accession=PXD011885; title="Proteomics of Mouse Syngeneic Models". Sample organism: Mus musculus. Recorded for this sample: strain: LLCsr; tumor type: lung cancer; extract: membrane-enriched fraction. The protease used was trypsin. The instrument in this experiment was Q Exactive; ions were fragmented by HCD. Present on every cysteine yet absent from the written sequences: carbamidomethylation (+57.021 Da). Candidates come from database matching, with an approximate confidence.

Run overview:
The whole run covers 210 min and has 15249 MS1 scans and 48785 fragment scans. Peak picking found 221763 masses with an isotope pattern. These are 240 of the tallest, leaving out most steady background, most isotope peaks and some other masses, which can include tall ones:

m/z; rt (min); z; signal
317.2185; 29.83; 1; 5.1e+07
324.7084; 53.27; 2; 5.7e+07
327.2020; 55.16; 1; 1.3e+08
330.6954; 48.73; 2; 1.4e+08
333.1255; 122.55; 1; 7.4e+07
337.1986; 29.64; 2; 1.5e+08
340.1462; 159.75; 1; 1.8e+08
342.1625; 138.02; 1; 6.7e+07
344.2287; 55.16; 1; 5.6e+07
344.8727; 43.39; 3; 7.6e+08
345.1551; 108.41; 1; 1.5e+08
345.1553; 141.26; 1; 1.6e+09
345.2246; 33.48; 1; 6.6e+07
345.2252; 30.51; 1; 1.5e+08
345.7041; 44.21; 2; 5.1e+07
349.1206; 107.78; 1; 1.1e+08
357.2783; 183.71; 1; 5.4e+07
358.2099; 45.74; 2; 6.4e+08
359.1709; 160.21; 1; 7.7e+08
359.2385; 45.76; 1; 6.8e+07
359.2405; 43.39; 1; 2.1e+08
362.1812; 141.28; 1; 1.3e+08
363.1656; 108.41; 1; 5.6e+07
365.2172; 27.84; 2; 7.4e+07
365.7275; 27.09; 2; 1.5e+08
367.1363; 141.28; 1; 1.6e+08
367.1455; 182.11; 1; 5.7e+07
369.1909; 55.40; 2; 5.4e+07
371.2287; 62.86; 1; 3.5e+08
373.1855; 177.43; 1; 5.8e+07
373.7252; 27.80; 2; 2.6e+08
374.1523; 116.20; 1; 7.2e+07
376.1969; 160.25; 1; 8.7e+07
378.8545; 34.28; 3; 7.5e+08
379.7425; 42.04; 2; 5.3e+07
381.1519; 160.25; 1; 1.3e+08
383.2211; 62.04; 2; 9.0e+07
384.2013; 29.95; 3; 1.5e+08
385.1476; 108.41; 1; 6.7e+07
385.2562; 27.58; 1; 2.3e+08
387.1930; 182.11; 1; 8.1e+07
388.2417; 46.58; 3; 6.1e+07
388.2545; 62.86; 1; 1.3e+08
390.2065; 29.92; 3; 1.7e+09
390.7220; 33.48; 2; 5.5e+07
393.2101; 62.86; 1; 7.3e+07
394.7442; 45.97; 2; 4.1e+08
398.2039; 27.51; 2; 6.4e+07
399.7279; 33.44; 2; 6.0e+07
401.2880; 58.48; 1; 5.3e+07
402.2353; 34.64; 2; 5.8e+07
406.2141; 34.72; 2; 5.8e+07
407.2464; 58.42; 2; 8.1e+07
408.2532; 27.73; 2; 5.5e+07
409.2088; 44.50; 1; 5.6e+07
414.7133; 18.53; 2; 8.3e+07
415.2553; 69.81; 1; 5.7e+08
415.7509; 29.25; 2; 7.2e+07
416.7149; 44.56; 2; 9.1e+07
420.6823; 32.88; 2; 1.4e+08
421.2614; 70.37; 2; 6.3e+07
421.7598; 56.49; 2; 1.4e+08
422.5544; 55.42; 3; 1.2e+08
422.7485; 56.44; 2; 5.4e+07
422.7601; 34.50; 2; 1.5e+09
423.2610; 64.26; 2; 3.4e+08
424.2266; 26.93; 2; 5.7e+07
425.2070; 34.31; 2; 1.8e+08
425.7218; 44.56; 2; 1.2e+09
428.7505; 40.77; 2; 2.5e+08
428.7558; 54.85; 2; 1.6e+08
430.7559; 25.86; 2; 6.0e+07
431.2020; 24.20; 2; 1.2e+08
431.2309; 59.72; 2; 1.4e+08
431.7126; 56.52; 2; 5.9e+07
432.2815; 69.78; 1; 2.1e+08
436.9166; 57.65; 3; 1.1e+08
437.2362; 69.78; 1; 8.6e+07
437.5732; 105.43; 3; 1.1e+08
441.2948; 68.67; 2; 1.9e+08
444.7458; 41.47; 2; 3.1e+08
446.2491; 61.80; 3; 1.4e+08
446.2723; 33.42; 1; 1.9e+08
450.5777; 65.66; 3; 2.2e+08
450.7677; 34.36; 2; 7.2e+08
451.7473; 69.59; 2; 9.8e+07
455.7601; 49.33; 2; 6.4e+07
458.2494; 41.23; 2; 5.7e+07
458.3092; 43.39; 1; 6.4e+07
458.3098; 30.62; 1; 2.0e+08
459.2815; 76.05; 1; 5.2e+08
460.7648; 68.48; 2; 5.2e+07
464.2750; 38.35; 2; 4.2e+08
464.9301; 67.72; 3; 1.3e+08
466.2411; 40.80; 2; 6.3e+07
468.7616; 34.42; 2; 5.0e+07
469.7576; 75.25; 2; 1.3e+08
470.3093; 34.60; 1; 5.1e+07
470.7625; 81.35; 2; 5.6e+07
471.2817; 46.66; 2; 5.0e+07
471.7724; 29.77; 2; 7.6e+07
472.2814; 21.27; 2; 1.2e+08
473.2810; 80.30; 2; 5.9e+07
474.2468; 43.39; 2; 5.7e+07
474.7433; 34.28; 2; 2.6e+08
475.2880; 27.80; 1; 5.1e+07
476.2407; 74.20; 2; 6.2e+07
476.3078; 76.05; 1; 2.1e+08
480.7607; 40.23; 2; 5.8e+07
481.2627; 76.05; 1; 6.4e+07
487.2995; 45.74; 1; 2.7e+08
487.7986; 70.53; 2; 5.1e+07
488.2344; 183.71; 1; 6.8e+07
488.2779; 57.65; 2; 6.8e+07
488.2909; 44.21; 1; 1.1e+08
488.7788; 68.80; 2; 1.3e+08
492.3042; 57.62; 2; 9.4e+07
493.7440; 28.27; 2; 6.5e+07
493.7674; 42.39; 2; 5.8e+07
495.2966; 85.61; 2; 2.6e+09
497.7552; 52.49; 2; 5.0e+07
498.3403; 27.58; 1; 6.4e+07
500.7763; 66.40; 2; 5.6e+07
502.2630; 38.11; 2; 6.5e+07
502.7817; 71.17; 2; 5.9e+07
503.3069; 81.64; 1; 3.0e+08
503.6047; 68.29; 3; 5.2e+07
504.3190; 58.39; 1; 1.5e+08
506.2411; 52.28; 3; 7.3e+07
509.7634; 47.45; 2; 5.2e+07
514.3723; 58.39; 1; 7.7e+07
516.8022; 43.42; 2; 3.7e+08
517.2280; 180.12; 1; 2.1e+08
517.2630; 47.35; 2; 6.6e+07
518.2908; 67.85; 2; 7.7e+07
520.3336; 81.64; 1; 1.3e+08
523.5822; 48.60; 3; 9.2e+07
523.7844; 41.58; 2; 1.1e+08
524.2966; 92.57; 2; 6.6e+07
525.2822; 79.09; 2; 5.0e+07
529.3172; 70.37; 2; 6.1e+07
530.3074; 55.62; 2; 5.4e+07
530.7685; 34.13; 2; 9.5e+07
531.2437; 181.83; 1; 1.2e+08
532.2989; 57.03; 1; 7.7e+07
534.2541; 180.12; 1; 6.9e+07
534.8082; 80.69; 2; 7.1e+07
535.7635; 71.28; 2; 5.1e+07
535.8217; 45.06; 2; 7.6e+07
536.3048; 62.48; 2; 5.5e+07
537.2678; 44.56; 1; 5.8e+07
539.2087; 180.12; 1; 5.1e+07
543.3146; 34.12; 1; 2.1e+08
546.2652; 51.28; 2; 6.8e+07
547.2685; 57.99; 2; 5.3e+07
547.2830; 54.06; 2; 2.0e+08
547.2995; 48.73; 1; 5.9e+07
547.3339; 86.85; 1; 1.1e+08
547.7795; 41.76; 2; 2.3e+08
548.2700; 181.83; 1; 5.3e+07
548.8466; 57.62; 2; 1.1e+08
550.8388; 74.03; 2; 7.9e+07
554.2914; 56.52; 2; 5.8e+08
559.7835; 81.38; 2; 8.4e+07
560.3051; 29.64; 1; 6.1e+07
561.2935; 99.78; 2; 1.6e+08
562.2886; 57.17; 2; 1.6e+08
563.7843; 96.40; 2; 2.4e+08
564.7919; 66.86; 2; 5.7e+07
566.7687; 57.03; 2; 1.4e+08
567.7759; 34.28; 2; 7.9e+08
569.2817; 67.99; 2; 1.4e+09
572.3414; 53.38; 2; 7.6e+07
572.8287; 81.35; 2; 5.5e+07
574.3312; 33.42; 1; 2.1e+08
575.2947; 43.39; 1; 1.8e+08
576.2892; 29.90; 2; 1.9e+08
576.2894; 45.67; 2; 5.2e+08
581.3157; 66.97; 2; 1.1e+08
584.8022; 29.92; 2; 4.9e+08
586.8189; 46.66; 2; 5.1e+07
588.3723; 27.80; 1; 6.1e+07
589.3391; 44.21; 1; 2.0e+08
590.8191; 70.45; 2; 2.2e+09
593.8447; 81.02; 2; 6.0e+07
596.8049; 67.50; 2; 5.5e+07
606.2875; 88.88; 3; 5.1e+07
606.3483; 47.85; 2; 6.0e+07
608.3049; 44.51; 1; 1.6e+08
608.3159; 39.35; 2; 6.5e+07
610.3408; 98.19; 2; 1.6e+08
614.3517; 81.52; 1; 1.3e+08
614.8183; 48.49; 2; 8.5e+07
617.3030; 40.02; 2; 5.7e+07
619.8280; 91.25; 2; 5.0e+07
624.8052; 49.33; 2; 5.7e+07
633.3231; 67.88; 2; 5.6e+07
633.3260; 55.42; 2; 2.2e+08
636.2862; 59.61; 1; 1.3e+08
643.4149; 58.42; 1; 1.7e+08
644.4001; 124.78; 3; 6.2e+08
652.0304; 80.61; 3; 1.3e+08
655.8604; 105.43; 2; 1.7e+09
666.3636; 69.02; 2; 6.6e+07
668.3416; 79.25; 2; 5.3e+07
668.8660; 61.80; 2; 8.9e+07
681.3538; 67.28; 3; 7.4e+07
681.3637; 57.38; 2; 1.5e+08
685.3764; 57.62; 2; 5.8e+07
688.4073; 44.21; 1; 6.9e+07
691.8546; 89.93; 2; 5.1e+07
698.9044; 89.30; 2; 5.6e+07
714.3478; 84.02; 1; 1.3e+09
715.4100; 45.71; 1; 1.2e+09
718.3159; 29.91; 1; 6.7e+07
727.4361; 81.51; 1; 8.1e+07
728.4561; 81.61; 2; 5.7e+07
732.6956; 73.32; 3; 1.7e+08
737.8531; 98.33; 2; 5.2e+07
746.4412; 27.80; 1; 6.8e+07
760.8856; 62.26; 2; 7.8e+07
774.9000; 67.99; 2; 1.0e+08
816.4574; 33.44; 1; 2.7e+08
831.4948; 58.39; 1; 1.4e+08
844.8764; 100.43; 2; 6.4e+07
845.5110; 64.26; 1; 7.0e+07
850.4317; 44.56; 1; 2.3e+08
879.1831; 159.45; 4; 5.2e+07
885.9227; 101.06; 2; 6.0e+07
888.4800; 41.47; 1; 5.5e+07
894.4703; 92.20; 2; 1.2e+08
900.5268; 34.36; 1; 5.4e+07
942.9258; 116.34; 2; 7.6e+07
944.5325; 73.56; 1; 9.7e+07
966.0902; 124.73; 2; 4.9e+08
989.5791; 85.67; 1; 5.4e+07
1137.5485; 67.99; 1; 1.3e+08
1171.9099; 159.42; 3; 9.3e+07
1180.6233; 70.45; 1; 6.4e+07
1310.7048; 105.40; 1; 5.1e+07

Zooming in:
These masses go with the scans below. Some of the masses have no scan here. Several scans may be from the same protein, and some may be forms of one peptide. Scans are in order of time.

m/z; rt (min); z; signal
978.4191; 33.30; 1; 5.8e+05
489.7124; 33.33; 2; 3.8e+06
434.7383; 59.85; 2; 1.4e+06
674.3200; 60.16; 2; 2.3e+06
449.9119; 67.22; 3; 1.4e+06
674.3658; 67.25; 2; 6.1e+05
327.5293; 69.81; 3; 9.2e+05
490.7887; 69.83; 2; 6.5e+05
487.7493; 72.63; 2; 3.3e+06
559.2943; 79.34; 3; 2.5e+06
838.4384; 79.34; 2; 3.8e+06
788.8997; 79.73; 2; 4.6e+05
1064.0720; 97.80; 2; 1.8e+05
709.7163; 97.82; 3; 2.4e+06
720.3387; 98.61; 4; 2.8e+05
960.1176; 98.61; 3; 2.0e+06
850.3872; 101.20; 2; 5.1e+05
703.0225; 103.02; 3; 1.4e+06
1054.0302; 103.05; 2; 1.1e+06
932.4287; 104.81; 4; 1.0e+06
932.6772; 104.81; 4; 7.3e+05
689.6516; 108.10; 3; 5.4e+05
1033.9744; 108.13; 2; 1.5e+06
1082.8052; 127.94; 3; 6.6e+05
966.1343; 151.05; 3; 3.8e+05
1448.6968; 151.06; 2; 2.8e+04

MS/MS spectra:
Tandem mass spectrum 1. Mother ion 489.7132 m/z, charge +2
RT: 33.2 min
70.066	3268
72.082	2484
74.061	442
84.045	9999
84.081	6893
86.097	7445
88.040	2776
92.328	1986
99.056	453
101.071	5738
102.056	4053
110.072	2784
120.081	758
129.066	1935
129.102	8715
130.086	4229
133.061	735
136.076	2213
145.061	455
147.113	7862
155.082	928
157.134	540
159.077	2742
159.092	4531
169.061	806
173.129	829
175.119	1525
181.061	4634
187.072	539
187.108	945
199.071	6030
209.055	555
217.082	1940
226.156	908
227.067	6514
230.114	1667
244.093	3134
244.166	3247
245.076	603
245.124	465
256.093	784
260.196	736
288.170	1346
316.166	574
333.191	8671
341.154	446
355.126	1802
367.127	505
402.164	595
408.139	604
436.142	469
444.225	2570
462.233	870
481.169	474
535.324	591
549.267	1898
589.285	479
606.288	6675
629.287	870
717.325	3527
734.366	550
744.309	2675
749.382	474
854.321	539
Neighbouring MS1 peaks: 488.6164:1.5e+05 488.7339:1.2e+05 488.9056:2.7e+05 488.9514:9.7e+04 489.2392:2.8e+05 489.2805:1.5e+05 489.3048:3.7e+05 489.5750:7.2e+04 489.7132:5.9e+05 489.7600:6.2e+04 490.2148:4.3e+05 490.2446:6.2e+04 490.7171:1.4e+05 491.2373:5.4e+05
What each peak is:
* 84.045 = imm. E-H2O
* 84.081 = imm. K-NH3
* 88.040 = imm. D
* 101.071 = imm. Q
* 102.056 = a1
* 129.102 = y1-H2O
* 130.086 = y1-NH3
* 147.113 = y1
* 159.092 = imm. W
* 217.082 = a2
* 227.067 = b2-H2O
* 245.076 = b2
* 316.166 = y2-NH3
* 333.191 = y2
* 355.126 = b3-H2O
* 402.164 = int QGSE
* 444.225 = y3-H2O
* 462.233 = y3
* 549.267 = y4
* 606.288 = y5
* 717.325 = y6-NH3
Best match: EDQGSEWK
ID confidence: 99%
Protein: Neuropilin-2 (Nrp2, O35375)

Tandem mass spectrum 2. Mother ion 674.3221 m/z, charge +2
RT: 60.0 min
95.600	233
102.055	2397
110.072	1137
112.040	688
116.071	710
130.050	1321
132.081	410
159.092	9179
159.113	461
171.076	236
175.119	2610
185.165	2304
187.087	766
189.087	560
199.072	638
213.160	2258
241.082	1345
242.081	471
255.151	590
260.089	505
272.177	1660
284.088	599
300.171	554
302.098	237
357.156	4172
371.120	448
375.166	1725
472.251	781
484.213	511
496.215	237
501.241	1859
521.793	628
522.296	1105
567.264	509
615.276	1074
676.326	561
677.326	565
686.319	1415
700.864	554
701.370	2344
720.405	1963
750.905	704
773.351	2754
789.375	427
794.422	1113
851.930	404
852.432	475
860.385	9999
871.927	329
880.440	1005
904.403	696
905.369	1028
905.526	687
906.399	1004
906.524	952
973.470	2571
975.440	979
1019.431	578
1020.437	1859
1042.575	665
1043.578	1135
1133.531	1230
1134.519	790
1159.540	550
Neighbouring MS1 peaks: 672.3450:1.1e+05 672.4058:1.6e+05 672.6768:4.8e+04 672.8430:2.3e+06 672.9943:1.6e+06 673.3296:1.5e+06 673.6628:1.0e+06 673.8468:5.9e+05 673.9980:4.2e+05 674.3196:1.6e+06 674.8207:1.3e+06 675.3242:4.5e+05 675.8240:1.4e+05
What each peak is:
* 159.092 = imm. W
* 171.076 = b2-H2O
* 175.119 = y1
* 189.087 = b2
* 272.177 = int WI-CO
* 300.171 = int WI
* 357.156 = b3-H2O
* 375.166 = b3
* 484.213 = y4-NH3
* 501.241 = y4
* 686.319 = y6
* 773.351 = y7
* 860.385 = y8
* 973.470 = y9
* 1159.540 = y10
Best match: STWISSANPNDR
ID confidence: 99%
Protein: Neuropilin-2 (Nrp2, O35375)

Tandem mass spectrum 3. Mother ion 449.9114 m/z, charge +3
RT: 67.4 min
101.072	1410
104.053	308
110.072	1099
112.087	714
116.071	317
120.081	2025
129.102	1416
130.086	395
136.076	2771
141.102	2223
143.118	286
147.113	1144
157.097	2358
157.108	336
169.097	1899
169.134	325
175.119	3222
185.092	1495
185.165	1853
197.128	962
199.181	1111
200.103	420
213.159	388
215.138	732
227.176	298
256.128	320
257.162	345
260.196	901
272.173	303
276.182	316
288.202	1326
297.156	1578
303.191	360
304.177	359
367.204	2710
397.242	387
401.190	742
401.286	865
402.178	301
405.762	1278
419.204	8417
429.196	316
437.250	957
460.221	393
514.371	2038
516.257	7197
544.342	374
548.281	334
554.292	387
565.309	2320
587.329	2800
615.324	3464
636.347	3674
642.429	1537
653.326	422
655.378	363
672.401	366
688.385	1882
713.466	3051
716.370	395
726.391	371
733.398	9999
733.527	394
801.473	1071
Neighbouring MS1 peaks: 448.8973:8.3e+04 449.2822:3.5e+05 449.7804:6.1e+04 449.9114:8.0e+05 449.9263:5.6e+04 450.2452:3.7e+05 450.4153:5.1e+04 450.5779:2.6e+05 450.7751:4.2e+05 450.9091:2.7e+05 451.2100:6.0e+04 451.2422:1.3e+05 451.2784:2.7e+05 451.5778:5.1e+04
What each peak is:
* 101.072 = imm. Q
* 112.087 = imm. R-NH3
* 120.081 = imm. F
* 136.076 = imm. Y
* 141.102 = int PA-CO
* 157.108 = y1-H2O
* 169.097 = int PA
* 169.134 = int PV-CO
* 175.119 = y1
* 197.128 = int PV
* 200.103 = int AQ
* 257.162 = y2-NH3
* 276.182 = a2
* 297.156 = int PAQ
* 304.177 = b2
* 367.204 = y6++
* 401.190 = b3-H2O
* 402.178 = b3-NH3
* 419.204 = b3
* 437.250 = y3
* 460.221 = int PAQY
* 516.257 = b4
* 548.281 = y4-NH3
* 565.309 = y4
* 587.329 = a5
* 615.324 = b5
* 636.347 = y5
* 716.370 = y6-NH3
* 733.398 = y6
Best match: RFDPVPAQYVR
ID confidence: 99%
Protein: Neuropilin-2 (Nrp2, O35375)

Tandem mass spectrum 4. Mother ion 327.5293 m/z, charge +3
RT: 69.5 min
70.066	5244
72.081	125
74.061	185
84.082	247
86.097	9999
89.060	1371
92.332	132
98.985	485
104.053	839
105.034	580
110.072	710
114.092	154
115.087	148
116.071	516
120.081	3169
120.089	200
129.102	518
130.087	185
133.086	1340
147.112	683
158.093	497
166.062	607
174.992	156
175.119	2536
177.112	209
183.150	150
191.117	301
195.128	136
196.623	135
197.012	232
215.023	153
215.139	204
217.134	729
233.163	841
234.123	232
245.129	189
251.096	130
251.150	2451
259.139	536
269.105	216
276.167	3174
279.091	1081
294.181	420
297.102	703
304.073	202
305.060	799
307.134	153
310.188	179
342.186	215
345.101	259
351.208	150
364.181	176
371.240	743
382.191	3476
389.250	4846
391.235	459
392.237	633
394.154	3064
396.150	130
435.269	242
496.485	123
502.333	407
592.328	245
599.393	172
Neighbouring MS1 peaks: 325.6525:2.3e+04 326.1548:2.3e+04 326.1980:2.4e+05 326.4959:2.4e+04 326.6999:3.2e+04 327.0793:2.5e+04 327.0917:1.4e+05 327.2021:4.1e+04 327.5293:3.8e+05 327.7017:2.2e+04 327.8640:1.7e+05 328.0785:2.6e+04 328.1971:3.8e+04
What each peak is:
* 70.066 = imm. P
* 74.061 = imm. T
* 86.097 = imm. L/I
* 104.053 = imm. M
* 110.072 = imm. H
* 158.093 = y1-NH3
* 175.119 = y1
* 195.128 = y3++
* 215.139 = int LT
* 251.150 = b2
* 259.139 = y2-NH3
* 269.105 = int HM
* 276.167 = y2
* 342.186 = int MPL
* 364.181 = b3-H2O
* 371.240 = y3-H2O
* 382.191 = b3
* 389.250 = y3
* 502.333 = y4
* 592.328 = b5
* 599.393 = y5
Best match: LHMPLLTR
ID confidence: 99%
Protein: Neuropilin-2 (Nrp2, O35375)

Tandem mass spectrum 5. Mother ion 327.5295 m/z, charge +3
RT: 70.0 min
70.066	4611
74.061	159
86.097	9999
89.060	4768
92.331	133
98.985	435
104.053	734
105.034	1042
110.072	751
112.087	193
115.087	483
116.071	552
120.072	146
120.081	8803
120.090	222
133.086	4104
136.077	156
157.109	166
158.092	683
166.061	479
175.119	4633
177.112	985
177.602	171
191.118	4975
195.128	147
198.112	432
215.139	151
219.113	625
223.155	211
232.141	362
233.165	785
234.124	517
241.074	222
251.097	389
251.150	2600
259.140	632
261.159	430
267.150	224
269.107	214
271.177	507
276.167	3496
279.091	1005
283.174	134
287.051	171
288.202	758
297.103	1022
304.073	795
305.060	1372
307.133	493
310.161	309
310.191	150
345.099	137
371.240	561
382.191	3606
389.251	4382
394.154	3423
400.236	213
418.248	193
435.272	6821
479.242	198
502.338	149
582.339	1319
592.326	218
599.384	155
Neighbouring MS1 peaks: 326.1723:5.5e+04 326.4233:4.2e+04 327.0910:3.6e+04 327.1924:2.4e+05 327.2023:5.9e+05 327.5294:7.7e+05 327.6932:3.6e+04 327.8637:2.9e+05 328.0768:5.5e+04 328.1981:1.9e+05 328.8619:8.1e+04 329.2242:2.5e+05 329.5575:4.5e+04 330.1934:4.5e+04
The same precursor as scan 4 and at about the same time. The peaks in common include scan 4's b3, b5, y1, y2, y3, y3++, y4 and y5.
What each peak is:
* 70.066 = imm. P
* 74.061 = imm. T
* 86.097 = imm. L/I
* 104.053 = imm. M
* 110.072 = imm. H
* 112.087 = imm. R-NH3
* 157.109 = y1-H2O
* 158.092 = y1-NH3
* 175.119 = y1
* 195.128 = y3++
* 215.139 = int LT
* 223.155 = a2
* 251.150 = b2
* 259.140 = y2-NH3
* 269.107 = int HM
* 276.167 = y2
* 371.240 = y3-H2O
* 382.191 = b3
* 389.251 = y3
* 479.242 = b4
* 502.338 = y4
* 592.326 = b5
* 599.384 = y5
Best match: LHMPLLTR
ID confidence: 99%
Protein: Neuropilin-2 (Nrp2, O35375)

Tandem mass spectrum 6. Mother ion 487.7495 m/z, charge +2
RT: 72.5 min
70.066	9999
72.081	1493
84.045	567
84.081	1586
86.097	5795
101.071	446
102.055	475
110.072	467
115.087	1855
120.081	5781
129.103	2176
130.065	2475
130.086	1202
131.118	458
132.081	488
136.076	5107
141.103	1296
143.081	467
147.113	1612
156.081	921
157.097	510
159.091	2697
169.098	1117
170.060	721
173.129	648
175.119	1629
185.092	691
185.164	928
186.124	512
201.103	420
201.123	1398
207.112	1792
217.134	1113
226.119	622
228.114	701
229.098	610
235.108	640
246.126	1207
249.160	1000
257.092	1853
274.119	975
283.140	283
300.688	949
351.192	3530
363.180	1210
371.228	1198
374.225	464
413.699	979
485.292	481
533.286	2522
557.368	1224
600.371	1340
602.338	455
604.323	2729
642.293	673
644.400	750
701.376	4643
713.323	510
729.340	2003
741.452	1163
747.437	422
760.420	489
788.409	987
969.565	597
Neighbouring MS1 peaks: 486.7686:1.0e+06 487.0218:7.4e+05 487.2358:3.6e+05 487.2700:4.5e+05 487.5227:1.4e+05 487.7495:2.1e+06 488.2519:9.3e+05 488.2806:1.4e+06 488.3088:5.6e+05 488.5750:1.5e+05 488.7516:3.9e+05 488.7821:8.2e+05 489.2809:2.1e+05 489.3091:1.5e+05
What each peak is:
* 70.066 = imm. P
* 86.097 = imm. L/I
* 159.091 = imm. W
* 175.119 = y1
* 226.119 = int PAG
* 246.126 = a2
* 274.119 = b2
* 351.192 = y7++
* 363.180 = y3
* 533.286 = y5
* 604.323 = y6
* 701.376 = y7
* 788.409 = y8
Best match: WSPAGIGMR
ID confidence: 99%
Protein: Neuropilin-2 (Nrp2, O35375)

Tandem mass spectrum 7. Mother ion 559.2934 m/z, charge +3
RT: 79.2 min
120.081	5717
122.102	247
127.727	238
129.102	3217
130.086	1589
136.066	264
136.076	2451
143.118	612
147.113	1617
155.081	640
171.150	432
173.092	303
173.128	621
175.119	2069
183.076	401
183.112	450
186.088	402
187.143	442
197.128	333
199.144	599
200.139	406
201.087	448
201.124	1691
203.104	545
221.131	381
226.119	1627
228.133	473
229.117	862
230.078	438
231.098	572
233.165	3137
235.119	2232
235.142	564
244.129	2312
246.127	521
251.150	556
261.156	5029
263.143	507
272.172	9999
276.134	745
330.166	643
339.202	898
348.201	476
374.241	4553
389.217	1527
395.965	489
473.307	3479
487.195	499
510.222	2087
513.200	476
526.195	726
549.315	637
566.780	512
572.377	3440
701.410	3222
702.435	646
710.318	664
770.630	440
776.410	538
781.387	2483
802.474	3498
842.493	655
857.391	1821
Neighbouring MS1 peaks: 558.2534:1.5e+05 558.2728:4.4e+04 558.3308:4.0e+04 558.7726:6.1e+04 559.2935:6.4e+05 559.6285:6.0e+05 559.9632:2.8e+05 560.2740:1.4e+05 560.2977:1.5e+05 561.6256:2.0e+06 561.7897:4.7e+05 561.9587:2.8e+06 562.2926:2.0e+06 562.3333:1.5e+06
What each peak is:
* 120.081 = imm. F
* 129.102 = y1-H2O
* 130.086 = y1-NH3
* 147.113 = y1
* 155.081 = int AT-H2O
* 171.150 = int VV-CO
* 173.092 = int AT
* 186.088 = int AN
* 199.144 = int VV
* 200.139 = int LN-CO
* 201.124 = int EV-CO
* 203.104 = int TE-CO
* 228.133 = int LN
* 229.117 = int EV
* 230.078 = int ND
* 231.098 = int TE
* 233.165 = a2
* 244.129 = y2-NH3
* 261.156 = b2
* 276.134 = int FQ
* 330.166 = int TEV
* 374.241 = y3
* 389.217 = b3
* 473.307 = y4
* 572.377 = y5
* 701.410 = y6
* 802.474 = y7
* 857.391 = b8-NH3
Best match: IFQANNDATEVVLNK
ID confidence: 99%
Protein: Neuropilin-2 (Nrp2, O35375)

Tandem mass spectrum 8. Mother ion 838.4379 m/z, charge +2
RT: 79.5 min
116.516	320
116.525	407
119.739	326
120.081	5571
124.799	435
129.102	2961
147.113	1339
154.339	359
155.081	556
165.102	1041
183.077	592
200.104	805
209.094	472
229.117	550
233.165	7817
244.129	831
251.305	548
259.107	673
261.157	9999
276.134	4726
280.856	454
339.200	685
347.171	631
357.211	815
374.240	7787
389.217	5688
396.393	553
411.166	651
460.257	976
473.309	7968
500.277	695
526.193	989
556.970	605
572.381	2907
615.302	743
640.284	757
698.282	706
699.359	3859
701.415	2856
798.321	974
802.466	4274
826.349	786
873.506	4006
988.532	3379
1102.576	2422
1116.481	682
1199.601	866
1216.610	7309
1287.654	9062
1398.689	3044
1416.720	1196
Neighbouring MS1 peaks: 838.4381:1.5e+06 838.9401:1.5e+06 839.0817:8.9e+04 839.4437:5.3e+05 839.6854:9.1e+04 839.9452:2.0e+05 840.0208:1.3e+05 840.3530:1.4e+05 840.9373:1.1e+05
The same neutral mass as scan 7, at another charge and at about the same time. Recurring here: scan 7's b2, b3, y1, y3, y4, y5, y6 and y7.
What each peak is:
* 120.081 = imm. F
* 129.102 = y1-H2O
* 147.113 = y1
* 200.104 = int QA
* 229.117 = int EV
* 233.165 = a2
* 244.129 = y2-NH3
* 261.157 = b2
* 276.134 = int FQ
* 347.171 = int FQA
* 357.211 = y3-NH3
* 374.240 = y3
* 389.217 = b3
* 460.257 = b4
* 473.309 = y4
* 572.381 = y5
* 699.359 = y13-H2O++
* 701.415 = y6
* 802.466 = y7
* 873.506 = y8
* 988.532 = y9
* 1102.576 = y10
* 1199.601 = y11-NH3
* 1216.610 = y11
* 1287.654 = y12
* 1398.689 = b13-NH3
Best match: IFQANNDATEVVLNK
ID confidence: 99%
Protein: Neuropilin-2 (Nrp2, O35375)

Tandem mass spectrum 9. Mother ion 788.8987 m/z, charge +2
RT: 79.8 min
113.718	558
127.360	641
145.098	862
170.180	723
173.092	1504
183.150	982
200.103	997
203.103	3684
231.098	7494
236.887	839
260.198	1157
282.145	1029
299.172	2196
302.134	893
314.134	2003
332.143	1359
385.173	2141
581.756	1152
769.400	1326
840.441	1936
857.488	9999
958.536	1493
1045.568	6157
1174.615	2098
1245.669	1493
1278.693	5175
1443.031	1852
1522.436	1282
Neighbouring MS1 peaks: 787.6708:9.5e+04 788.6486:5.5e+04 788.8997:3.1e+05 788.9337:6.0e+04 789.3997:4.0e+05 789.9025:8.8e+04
What each peak is:
* 145.098 = int TA-CO
* 173.092 = int TA
* 203.103 = a2
* 231.098 = b2
* 260.198 = y2
* 302.134 = int ETA
* 314.134 = b3-H2O
* 332.143 = b3
* 385.173 = b4-H2O
* 857.488 = y7
* 958.536 = y8
* 1045.568 = y9
* 1174.615 = y10
Best match: TETAESTPSWQVLK
ID confidence: 99%
Protein: Adenosine 3'-phospho 5'-phosphosulfate transporter 1 (Slc35b2, Q91ZN5)

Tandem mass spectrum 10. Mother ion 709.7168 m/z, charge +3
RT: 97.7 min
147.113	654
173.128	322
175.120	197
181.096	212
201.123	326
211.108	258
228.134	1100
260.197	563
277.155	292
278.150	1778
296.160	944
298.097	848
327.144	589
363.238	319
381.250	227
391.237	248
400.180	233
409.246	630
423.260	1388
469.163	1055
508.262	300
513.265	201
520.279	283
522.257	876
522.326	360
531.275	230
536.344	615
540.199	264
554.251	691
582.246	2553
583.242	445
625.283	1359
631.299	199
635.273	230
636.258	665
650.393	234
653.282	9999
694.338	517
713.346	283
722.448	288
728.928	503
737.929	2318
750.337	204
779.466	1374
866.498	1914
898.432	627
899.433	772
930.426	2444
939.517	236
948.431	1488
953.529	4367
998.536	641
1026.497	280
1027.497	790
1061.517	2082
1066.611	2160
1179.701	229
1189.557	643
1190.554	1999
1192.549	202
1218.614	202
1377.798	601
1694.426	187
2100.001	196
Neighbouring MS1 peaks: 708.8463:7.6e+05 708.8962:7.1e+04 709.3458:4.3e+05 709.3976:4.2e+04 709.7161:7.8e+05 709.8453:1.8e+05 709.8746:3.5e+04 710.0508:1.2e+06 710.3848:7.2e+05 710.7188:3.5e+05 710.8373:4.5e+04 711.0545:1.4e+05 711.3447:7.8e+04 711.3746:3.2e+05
What each peak is:
* 147.113 = y1
* 173.128 = int IS-CO
* 201.123 = int IS
* 228.134 = int NI
* 260.197 = y2
* 277.155 = int LY
* 278.150 = int PPT-H2O
* 296.160 = int PPT
* 298.097 = b2
* 327.144 = b6++
* 409.246 = int PPTI
* 423.260 = y3
* 469.163 = b4
* 522.257 = b10-H2O++
* 522.326 = int PPTII
* 536.344 = y4
* 554.251 = a5
* 582.246 = b5
* 625.283 = a6
* 635.273 = b6-H2O
* 636.258 = b6-NH3
* 653.282 = b6
* 694.338 = b14-H2O++
* 722.448 = y6
* 728.928 = y14-H2O++
* 737.929 = y14++
* 750.337 = b7
* 779.466 = y7
* 866.498 = y8
* 930.426 = b9-H2O
* 948.431 = b9
* 953.529 = y9
* 1061.517 = b10
* 1066.611 = y10
* 1179.701 = y11
* 1377.798 = y13
Best match: HCGNIAPPTIISSGSVLYIK
ID confidence: 99%
Protein: Neuropilin-2 (Nrp2, O35375)

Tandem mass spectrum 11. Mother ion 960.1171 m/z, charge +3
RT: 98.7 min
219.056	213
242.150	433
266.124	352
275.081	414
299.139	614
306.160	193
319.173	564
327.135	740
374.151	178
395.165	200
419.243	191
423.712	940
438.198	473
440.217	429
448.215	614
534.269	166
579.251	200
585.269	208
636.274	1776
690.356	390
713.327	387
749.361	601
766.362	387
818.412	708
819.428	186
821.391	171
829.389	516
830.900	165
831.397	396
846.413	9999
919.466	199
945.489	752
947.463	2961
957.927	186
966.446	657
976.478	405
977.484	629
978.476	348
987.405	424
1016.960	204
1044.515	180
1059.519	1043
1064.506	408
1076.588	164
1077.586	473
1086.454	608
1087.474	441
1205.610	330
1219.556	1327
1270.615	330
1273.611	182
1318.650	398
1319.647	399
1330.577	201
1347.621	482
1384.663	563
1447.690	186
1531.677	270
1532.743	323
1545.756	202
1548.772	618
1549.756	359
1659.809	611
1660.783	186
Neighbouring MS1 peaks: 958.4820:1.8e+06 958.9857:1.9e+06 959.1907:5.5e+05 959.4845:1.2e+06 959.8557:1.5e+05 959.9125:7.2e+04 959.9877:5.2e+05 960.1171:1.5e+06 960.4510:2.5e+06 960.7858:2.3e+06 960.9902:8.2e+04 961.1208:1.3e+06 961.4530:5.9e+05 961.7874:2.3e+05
What each peak is:
* 266.124 = int HQ
* 275.081 = int CN
* 299.139 = a2
* 319.173 = y3
* 327.135 = b2
* 374.151 = int CNV
* 395.165 = int HQE
* 423.712 = y8++
* 438.198 = int PPEN
* 440.217 = b3
* 448.215 = y4
* 579.251 = y5
* 585.269 = int PPENF
* 636.274 = y6
* 690.356 = b5
* 713.327 = int PPENFQ
* 749.361 = y7
* 766.362 = b12++
* 818.412 = b6
* 821.391 = b13-H2O++
* 829.389 = y8-NH3
* 846.413 = y8
* 919.466 = a7
* 945.489 = y9
* 947.463 = b7
* 957.927 = y17-NH3++
* 966.446 = y17++
* 1016.960 = b16++
* 1044.515 = b8
* 1059.519 = y10
* 1219.556 = y11
* 1270.615 = b10
* 1330.577 = y12-NH3
* 1347.621 = y12
* 1384.663 = b11
* 1659.809 = b13
Best match: YYLIHQEPPENFQCNVPLGMESGR
ID confidence: 99%
Protein: Neuropilin-2 (Nrp2, O35375)

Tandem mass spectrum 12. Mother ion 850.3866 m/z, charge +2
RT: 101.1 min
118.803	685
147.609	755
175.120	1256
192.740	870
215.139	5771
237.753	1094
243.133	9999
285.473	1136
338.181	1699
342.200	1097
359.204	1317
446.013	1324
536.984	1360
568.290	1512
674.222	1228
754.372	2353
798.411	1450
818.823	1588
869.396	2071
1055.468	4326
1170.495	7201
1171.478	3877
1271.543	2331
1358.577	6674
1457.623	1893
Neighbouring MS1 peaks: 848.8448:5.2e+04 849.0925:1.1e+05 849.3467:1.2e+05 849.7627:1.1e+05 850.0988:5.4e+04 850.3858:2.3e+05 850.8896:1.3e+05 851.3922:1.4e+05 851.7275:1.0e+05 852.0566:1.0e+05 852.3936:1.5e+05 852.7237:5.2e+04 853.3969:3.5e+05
What each peak is:
* 175.120 = y1
* 215.139 = a2
* 243.133 = b2
* 338.181 = y2
* 342.200 = b3
* 568.290 = y4
* 754.372 = y5
* 869.396 = y6
* 1055.468 = y8
* 1170.495 = y9
* 1271.543 = y10
* 1358.577 = y11
* 1457.623 = y12
Best match: LEVSTN[+0.9840]GEDWMVYR
ID confidence: 99%
Protein: Neuropilin-2 (Nrp2, O35375)

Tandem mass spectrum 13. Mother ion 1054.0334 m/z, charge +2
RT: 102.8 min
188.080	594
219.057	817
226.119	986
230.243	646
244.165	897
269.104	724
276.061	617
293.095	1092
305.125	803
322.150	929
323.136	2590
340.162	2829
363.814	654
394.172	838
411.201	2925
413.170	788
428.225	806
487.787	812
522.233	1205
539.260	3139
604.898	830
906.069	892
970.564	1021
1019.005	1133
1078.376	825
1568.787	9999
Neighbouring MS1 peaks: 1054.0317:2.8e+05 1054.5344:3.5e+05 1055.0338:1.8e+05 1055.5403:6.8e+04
What each peak is:
* 226.119 = int PQ
* 244.165 = y2
* 322.150 = b3-H2O
* 323.136 = b3-NH3
* 340.162 = b3
* 394.172 = b4-NH3
* 411.201 = b4
* 413.170 = int PGEE
* 522.233 = b5-NH3
* 539.260 = b5
* 970.564 = y9
* 1568.787 = y14
Best match: NPQAQPGEEWLQVDLGTPK
ID confidence: 90%
Protein: Neuropilin-2 (Nrp2, O35375)

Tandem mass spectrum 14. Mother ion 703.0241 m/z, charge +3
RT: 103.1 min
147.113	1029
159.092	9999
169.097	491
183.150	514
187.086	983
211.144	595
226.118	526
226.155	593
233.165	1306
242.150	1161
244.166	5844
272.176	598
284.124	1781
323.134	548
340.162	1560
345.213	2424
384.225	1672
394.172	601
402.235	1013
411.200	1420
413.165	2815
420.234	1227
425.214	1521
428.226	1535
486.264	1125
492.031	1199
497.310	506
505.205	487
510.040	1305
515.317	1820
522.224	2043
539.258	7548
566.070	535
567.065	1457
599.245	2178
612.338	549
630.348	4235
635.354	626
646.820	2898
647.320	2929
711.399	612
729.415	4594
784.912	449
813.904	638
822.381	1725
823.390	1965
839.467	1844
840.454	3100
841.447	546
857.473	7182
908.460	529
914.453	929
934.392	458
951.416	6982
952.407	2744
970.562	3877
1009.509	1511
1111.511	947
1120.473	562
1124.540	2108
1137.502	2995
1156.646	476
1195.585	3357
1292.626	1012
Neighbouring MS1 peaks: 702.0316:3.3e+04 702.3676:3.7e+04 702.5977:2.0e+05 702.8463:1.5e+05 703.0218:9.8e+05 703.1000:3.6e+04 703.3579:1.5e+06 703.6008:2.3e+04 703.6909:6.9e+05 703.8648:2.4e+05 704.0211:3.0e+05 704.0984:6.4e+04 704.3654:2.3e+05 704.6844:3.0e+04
The same neutral mass as scan 13, in a different charge state and at about the same time. Recurring here: scan 13's b3, b4, b5, y2 and y9.
What each peak is:
* 147.113 = y1
* 159.092 = imm. W
* 226.118 = int PQ
* 226.155 = y2-H2O
* 242.150 = int LQ
* 244.166 = y2
* 284.124 = int PGE
* 323.134 = b3-NH3
* 340.162 = b3
* 345.213 = y3
* 384.225 = y4-H2O
* 394.172 = b4-NH3
* 402.235 = y4
* 411.200 = b4
* 413.165 = int PGEE
* 420.234 = y8-H2O++
* 425.214 = int PQAQ
* 428.226 = int WLQ
* 497.310 = y5-H2O
* 515.317 = y5
* 539.258 = b5
* 599.245 = int PGEEW
* 612.338 = y6-H2O
* 630.348 = y6
* 711.399 = y7-H2O
* 729.415 = y7
* 822.381 = b8
* 839.467 = y8-H2O
* 840.454 = y8-NH3
* 857.473 = y8
* 934.392 = b9-NH3
* 951.416 = b9
* 970.562 = y9
* 1120.473 = b10-NH3
* 1137.502 = b10
* 1156.646 = y10
Best match: NPQAQPGEEWLQVDLGTPK
ID confidence: 99%
Protein: Neuropilin-2 (Nrp2, O35375)
Another precursor seems to contribute: LPADTCLLEFAR/2 at m/z 703.36, with b2 211.144, y5 635.354, y8 1009.509, y9 1124.540, y10 1195.585, y11 1292.626

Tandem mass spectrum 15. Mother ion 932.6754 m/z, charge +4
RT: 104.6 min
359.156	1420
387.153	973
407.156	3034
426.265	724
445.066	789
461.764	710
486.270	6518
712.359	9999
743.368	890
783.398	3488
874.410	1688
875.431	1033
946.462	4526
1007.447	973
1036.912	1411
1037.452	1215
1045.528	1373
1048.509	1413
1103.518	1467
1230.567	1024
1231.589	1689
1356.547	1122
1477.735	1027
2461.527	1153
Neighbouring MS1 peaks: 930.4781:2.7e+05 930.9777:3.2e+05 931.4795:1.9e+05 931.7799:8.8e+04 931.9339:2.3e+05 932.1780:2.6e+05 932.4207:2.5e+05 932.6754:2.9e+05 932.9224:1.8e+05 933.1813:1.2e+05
What each peak is:
* 407.156 = b4
* 486.270 = y4
* 712.359 = y6
* 783.398 = y7
* 874.410 = y14++
* 946.462 = y8
* 1007.447 = b10-H2O
* 1037.452 = b19-H2O++
* 1045.528 = y9
Best match: DAGYITSPGYPQDYPSHQNCEWIVYAPEPNQK isolated at M+3
ID confidence: 55%
Protein: Neuropilin-2 (Nrp2, O35375), if the peptide is right

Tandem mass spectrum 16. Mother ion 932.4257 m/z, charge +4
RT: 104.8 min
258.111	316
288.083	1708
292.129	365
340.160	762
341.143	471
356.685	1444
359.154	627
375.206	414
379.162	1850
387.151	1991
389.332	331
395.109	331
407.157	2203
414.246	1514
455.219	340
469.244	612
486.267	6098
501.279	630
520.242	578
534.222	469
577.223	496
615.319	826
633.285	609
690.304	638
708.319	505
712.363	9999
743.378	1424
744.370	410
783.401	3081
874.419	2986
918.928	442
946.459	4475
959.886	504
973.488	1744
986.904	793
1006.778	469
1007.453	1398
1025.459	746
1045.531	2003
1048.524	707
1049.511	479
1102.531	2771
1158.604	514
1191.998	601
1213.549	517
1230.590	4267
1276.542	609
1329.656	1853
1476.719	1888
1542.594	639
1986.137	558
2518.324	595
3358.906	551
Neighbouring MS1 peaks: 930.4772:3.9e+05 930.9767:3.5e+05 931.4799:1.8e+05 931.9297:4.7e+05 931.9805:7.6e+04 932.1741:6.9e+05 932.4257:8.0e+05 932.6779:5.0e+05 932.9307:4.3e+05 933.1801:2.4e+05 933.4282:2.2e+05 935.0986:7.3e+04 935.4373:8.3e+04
What each peak is:
* 292.129 = int AGY
* 340.160 = int PNQ
* 341.143 = int PQD
* 356.685 = y6++
* 379.162 = a4
* 407.157 = b4
* 469.244 = y4-NH3
* 486.267 = y4
* 520.242 = b5
* 690.304 = b7-H2O
* 708.319 = b7
* 712.363 = y6
* 783.401 = y7
* 874.419 = y14++
* 946.459 = y8
* 1007.453 = b10-H2O
* 1025.459 = b10
* 1045.531 = y9
Best match: DAGYITSPGYPQDYPSHQNCEWIVYAPEPNQK isolated at M+2
ID confidence: 85%
Protein: Neuropilin-2 (Nrp2, O35375)

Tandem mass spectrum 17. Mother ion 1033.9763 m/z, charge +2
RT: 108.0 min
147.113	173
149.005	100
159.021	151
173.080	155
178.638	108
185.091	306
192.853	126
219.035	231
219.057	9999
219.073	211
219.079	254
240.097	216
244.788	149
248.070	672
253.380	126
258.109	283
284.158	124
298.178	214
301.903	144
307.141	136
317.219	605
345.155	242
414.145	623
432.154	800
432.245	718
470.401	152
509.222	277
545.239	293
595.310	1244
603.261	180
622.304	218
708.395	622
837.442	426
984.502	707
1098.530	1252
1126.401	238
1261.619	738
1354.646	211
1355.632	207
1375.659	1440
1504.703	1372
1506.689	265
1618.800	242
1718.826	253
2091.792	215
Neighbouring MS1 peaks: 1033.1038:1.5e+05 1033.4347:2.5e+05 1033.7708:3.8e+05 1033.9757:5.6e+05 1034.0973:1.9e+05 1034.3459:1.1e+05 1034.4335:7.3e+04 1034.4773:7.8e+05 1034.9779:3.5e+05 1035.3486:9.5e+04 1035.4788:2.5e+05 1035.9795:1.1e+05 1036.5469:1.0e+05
What each peak is:
* 147.113 = y1
* 248.070 = b2
* 317.219 = y3
* 432.154 = b4-H2O
* 432.245 = y4
* 545.239 = b5-H2O
* 595.310 = y5
* 622.304 = y10-H2O++
* 708.395 = y6
* 837.442 = y7
* 984.502 = y8
* 1261.619 = y10
* 1375.659 = y11
* 1504.703 = y12
* 1718.826 = y14
Best match: SCTTLENYNFELYDGLK
ID confidence: 99%
Protein: Neuropilin-2 (Nrp2, O35375)

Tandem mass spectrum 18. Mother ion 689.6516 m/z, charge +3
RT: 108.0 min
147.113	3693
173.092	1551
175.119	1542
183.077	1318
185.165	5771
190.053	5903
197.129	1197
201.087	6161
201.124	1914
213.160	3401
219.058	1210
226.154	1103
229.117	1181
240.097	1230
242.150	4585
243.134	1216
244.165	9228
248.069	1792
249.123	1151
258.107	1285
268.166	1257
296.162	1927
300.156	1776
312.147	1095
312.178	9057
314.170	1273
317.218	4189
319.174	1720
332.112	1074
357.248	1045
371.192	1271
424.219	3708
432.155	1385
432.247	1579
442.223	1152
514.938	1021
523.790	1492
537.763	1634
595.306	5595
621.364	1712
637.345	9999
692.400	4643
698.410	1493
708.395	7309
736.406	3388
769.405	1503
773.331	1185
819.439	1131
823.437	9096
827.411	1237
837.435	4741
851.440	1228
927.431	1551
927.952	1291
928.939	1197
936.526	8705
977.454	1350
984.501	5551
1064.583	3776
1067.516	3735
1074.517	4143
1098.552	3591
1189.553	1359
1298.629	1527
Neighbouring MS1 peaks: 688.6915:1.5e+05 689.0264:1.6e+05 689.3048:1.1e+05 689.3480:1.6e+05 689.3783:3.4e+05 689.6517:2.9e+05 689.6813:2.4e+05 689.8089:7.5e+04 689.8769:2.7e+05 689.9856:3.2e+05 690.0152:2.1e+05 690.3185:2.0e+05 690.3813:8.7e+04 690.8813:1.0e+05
Same neutral mass as scan 17, in a different charge state and at about the same time. Recurring here: scan 17's b2, y1, y3, y4, y5, y6, y7 and y8.
What each peak is:
* 147.113 = y1
* 248.069 = b2
* 317.218 = y3
* 432.155 = b4-H2O
* 432.247 = y4
* 595.306 = y5
* 708.395 = y6
* 819.439 = y7-H2O
* 837.435 = y7
* 984.501 = y8
* 1098.552 = y9
Best match: SCTTLENYNFELYDGLK
ID confidence: 99%
Protein: Neuropilin-2 (Nrp2, O35375)

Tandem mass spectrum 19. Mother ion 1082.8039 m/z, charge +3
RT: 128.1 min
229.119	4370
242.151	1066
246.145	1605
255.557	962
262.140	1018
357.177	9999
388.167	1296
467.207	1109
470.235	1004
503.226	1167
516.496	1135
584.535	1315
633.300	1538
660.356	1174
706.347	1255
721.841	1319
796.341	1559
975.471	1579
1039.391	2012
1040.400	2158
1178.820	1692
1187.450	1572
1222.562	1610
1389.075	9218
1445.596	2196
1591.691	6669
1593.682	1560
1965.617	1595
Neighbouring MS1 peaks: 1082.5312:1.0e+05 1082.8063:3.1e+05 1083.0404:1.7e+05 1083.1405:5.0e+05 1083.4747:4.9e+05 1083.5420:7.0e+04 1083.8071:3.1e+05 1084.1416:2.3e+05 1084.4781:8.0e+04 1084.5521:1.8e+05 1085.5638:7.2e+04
What each peak is:
* 229.119 = b2
* 242.151 = int LQ
* 357.177 = b3
* 470.235 = y4
* 503.226 = int PSGFN
* 633.300 = y5
* 796.341 = y13++
* 975.471 = y8
* 1389.075 = y23++
* 1591.691 = y13
Best match: DLQLPSGFNCNFDFPEETCGWVYDHAK
ID confidence: 90%
Protein: Neuropilin-2 (Nrp2, O35375)

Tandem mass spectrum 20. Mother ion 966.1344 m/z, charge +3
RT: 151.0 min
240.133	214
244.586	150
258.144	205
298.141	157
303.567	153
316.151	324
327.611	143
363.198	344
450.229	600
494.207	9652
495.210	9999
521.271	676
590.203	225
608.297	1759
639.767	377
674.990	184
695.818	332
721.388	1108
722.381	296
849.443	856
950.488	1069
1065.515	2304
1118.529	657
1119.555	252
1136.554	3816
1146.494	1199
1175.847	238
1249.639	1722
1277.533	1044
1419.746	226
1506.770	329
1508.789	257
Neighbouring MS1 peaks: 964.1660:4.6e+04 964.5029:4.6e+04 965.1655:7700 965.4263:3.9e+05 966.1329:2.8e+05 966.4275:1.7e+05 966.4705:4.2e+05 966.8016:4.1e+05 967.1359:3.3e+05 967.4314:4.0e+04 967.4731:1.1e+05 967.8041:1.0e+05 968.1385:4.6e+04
What each peak is:
* 240.133 = int LSG-H2O
* 258.144 = int LSG
* 298.141 = b3-H2O
* 316.151 = b3
* 363.198 = y3
* 450.229 = y4
* 521.271 = y5
* 590.203 = int PCSNM
* 608.297 = y6
* 721.388 = y7
* 849.443 = y8
* 950.488 = y9
* 1065.515 = y10
* 1136.554 = y11
* 1146.494 = b11
* 1249.639 = y12
* 1277.533 = b12
* 1419.746 = y14
* 1506.770 = y15
Best match: VTDAPCSNMLGMLSGLIADTQISASSTR
ID confidence: 99%
Protein: Neuropilin-2 (Nrp2, O35375)

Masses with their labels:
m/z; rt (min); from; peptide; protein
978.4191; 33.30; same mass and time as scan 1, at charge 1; EDQGSEWK; Nrp2
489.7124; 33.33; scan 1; EDQGSEWK; Nrp2
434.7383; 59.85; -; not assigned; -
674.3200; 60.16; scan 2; STWISSANPNDR; Nrp2
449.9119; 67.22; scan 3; RFDPVPAQYVR; Nrp2
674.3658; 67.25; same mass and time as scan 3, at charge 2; RFDPVPAQYVR; Nrp2
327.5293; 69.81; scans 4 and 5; LHMPLLTR; Nrp2
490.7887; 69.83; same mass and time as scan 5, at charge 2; LHMPLLTR; Nrp2
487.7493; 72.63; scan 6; WSPAGIGMR; Nrp2
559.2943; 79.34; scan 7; IFQANNDATEVVLNK; Nrp2
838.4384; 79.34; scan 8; IFQANNDATEVVLNK; Nrp2
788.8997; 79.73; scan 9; TETAESTPSWQVLK; Slc35b2
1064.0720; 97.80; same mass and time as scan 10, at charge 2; HCGNIAPPTIISSGSVLYIK; Nrp2
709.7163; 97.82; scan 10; HCGNIAPPTIISSGSVLYIK; Nrp2
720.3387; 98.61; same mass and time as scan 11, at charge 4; YYLIHQEPPENFQCNVPLGMESGR; Nrp2
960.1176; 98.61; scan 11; YYLIHQEPPENFQCNVPLGMESGR; Nrp2
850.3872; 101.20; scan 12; LEVSTN[+0.9840]GEDWMVYR; Nrp2
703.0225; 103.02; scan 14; NPQAQPGEEWLQVDLGTPK; Nrp2
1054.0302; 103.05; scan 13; NPQAQPGEEWLQVDLGTPK; Nrp2
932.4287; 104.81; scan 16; DAGYITSPGYPQDYPSHQNCEWIVYAPEPNQK isolated at M+2; Nrp2
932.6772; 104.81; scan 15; DAGYITSPGYPQDYPSHQNCEWIVYAPEPNQK isolated at M+3 (uncertain); Nrp2, if the peptide is right
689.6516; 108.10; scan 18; SCTTLENYNFELYDGLK; Nrp2
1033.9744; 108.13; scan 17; SCTTLENYNFELYDGLK; Nrp2
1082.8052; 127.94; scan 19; DLQLPSGFNCNFDFPEETCGWVYDHAK; Nrp2
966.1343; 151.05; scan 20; VTDAPCSNMLGMLSGLIADTQISASSTR; Nrp2
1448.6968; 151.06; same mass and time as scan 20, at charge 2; VTDAPCSNMLGMLSGLIADTQISASSTR; Nrp2

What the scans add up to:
- Scans 1, 2, 3, 4, 5, 6, 7, 8, 10, 11, 12, 13, 14, 16, 17, 18, 19 and 20: 14 peptides of Neuropilin-2 (Nrp2, O35375). These scans cover residues 36-67, 104-123, 264-287, 363-376, 383-405, 429-456, 478-496, 562-572, 578-586, 637-663, 667-678, 748-755 and 901-917 of its 931 residues. Scan 15 may belong here too.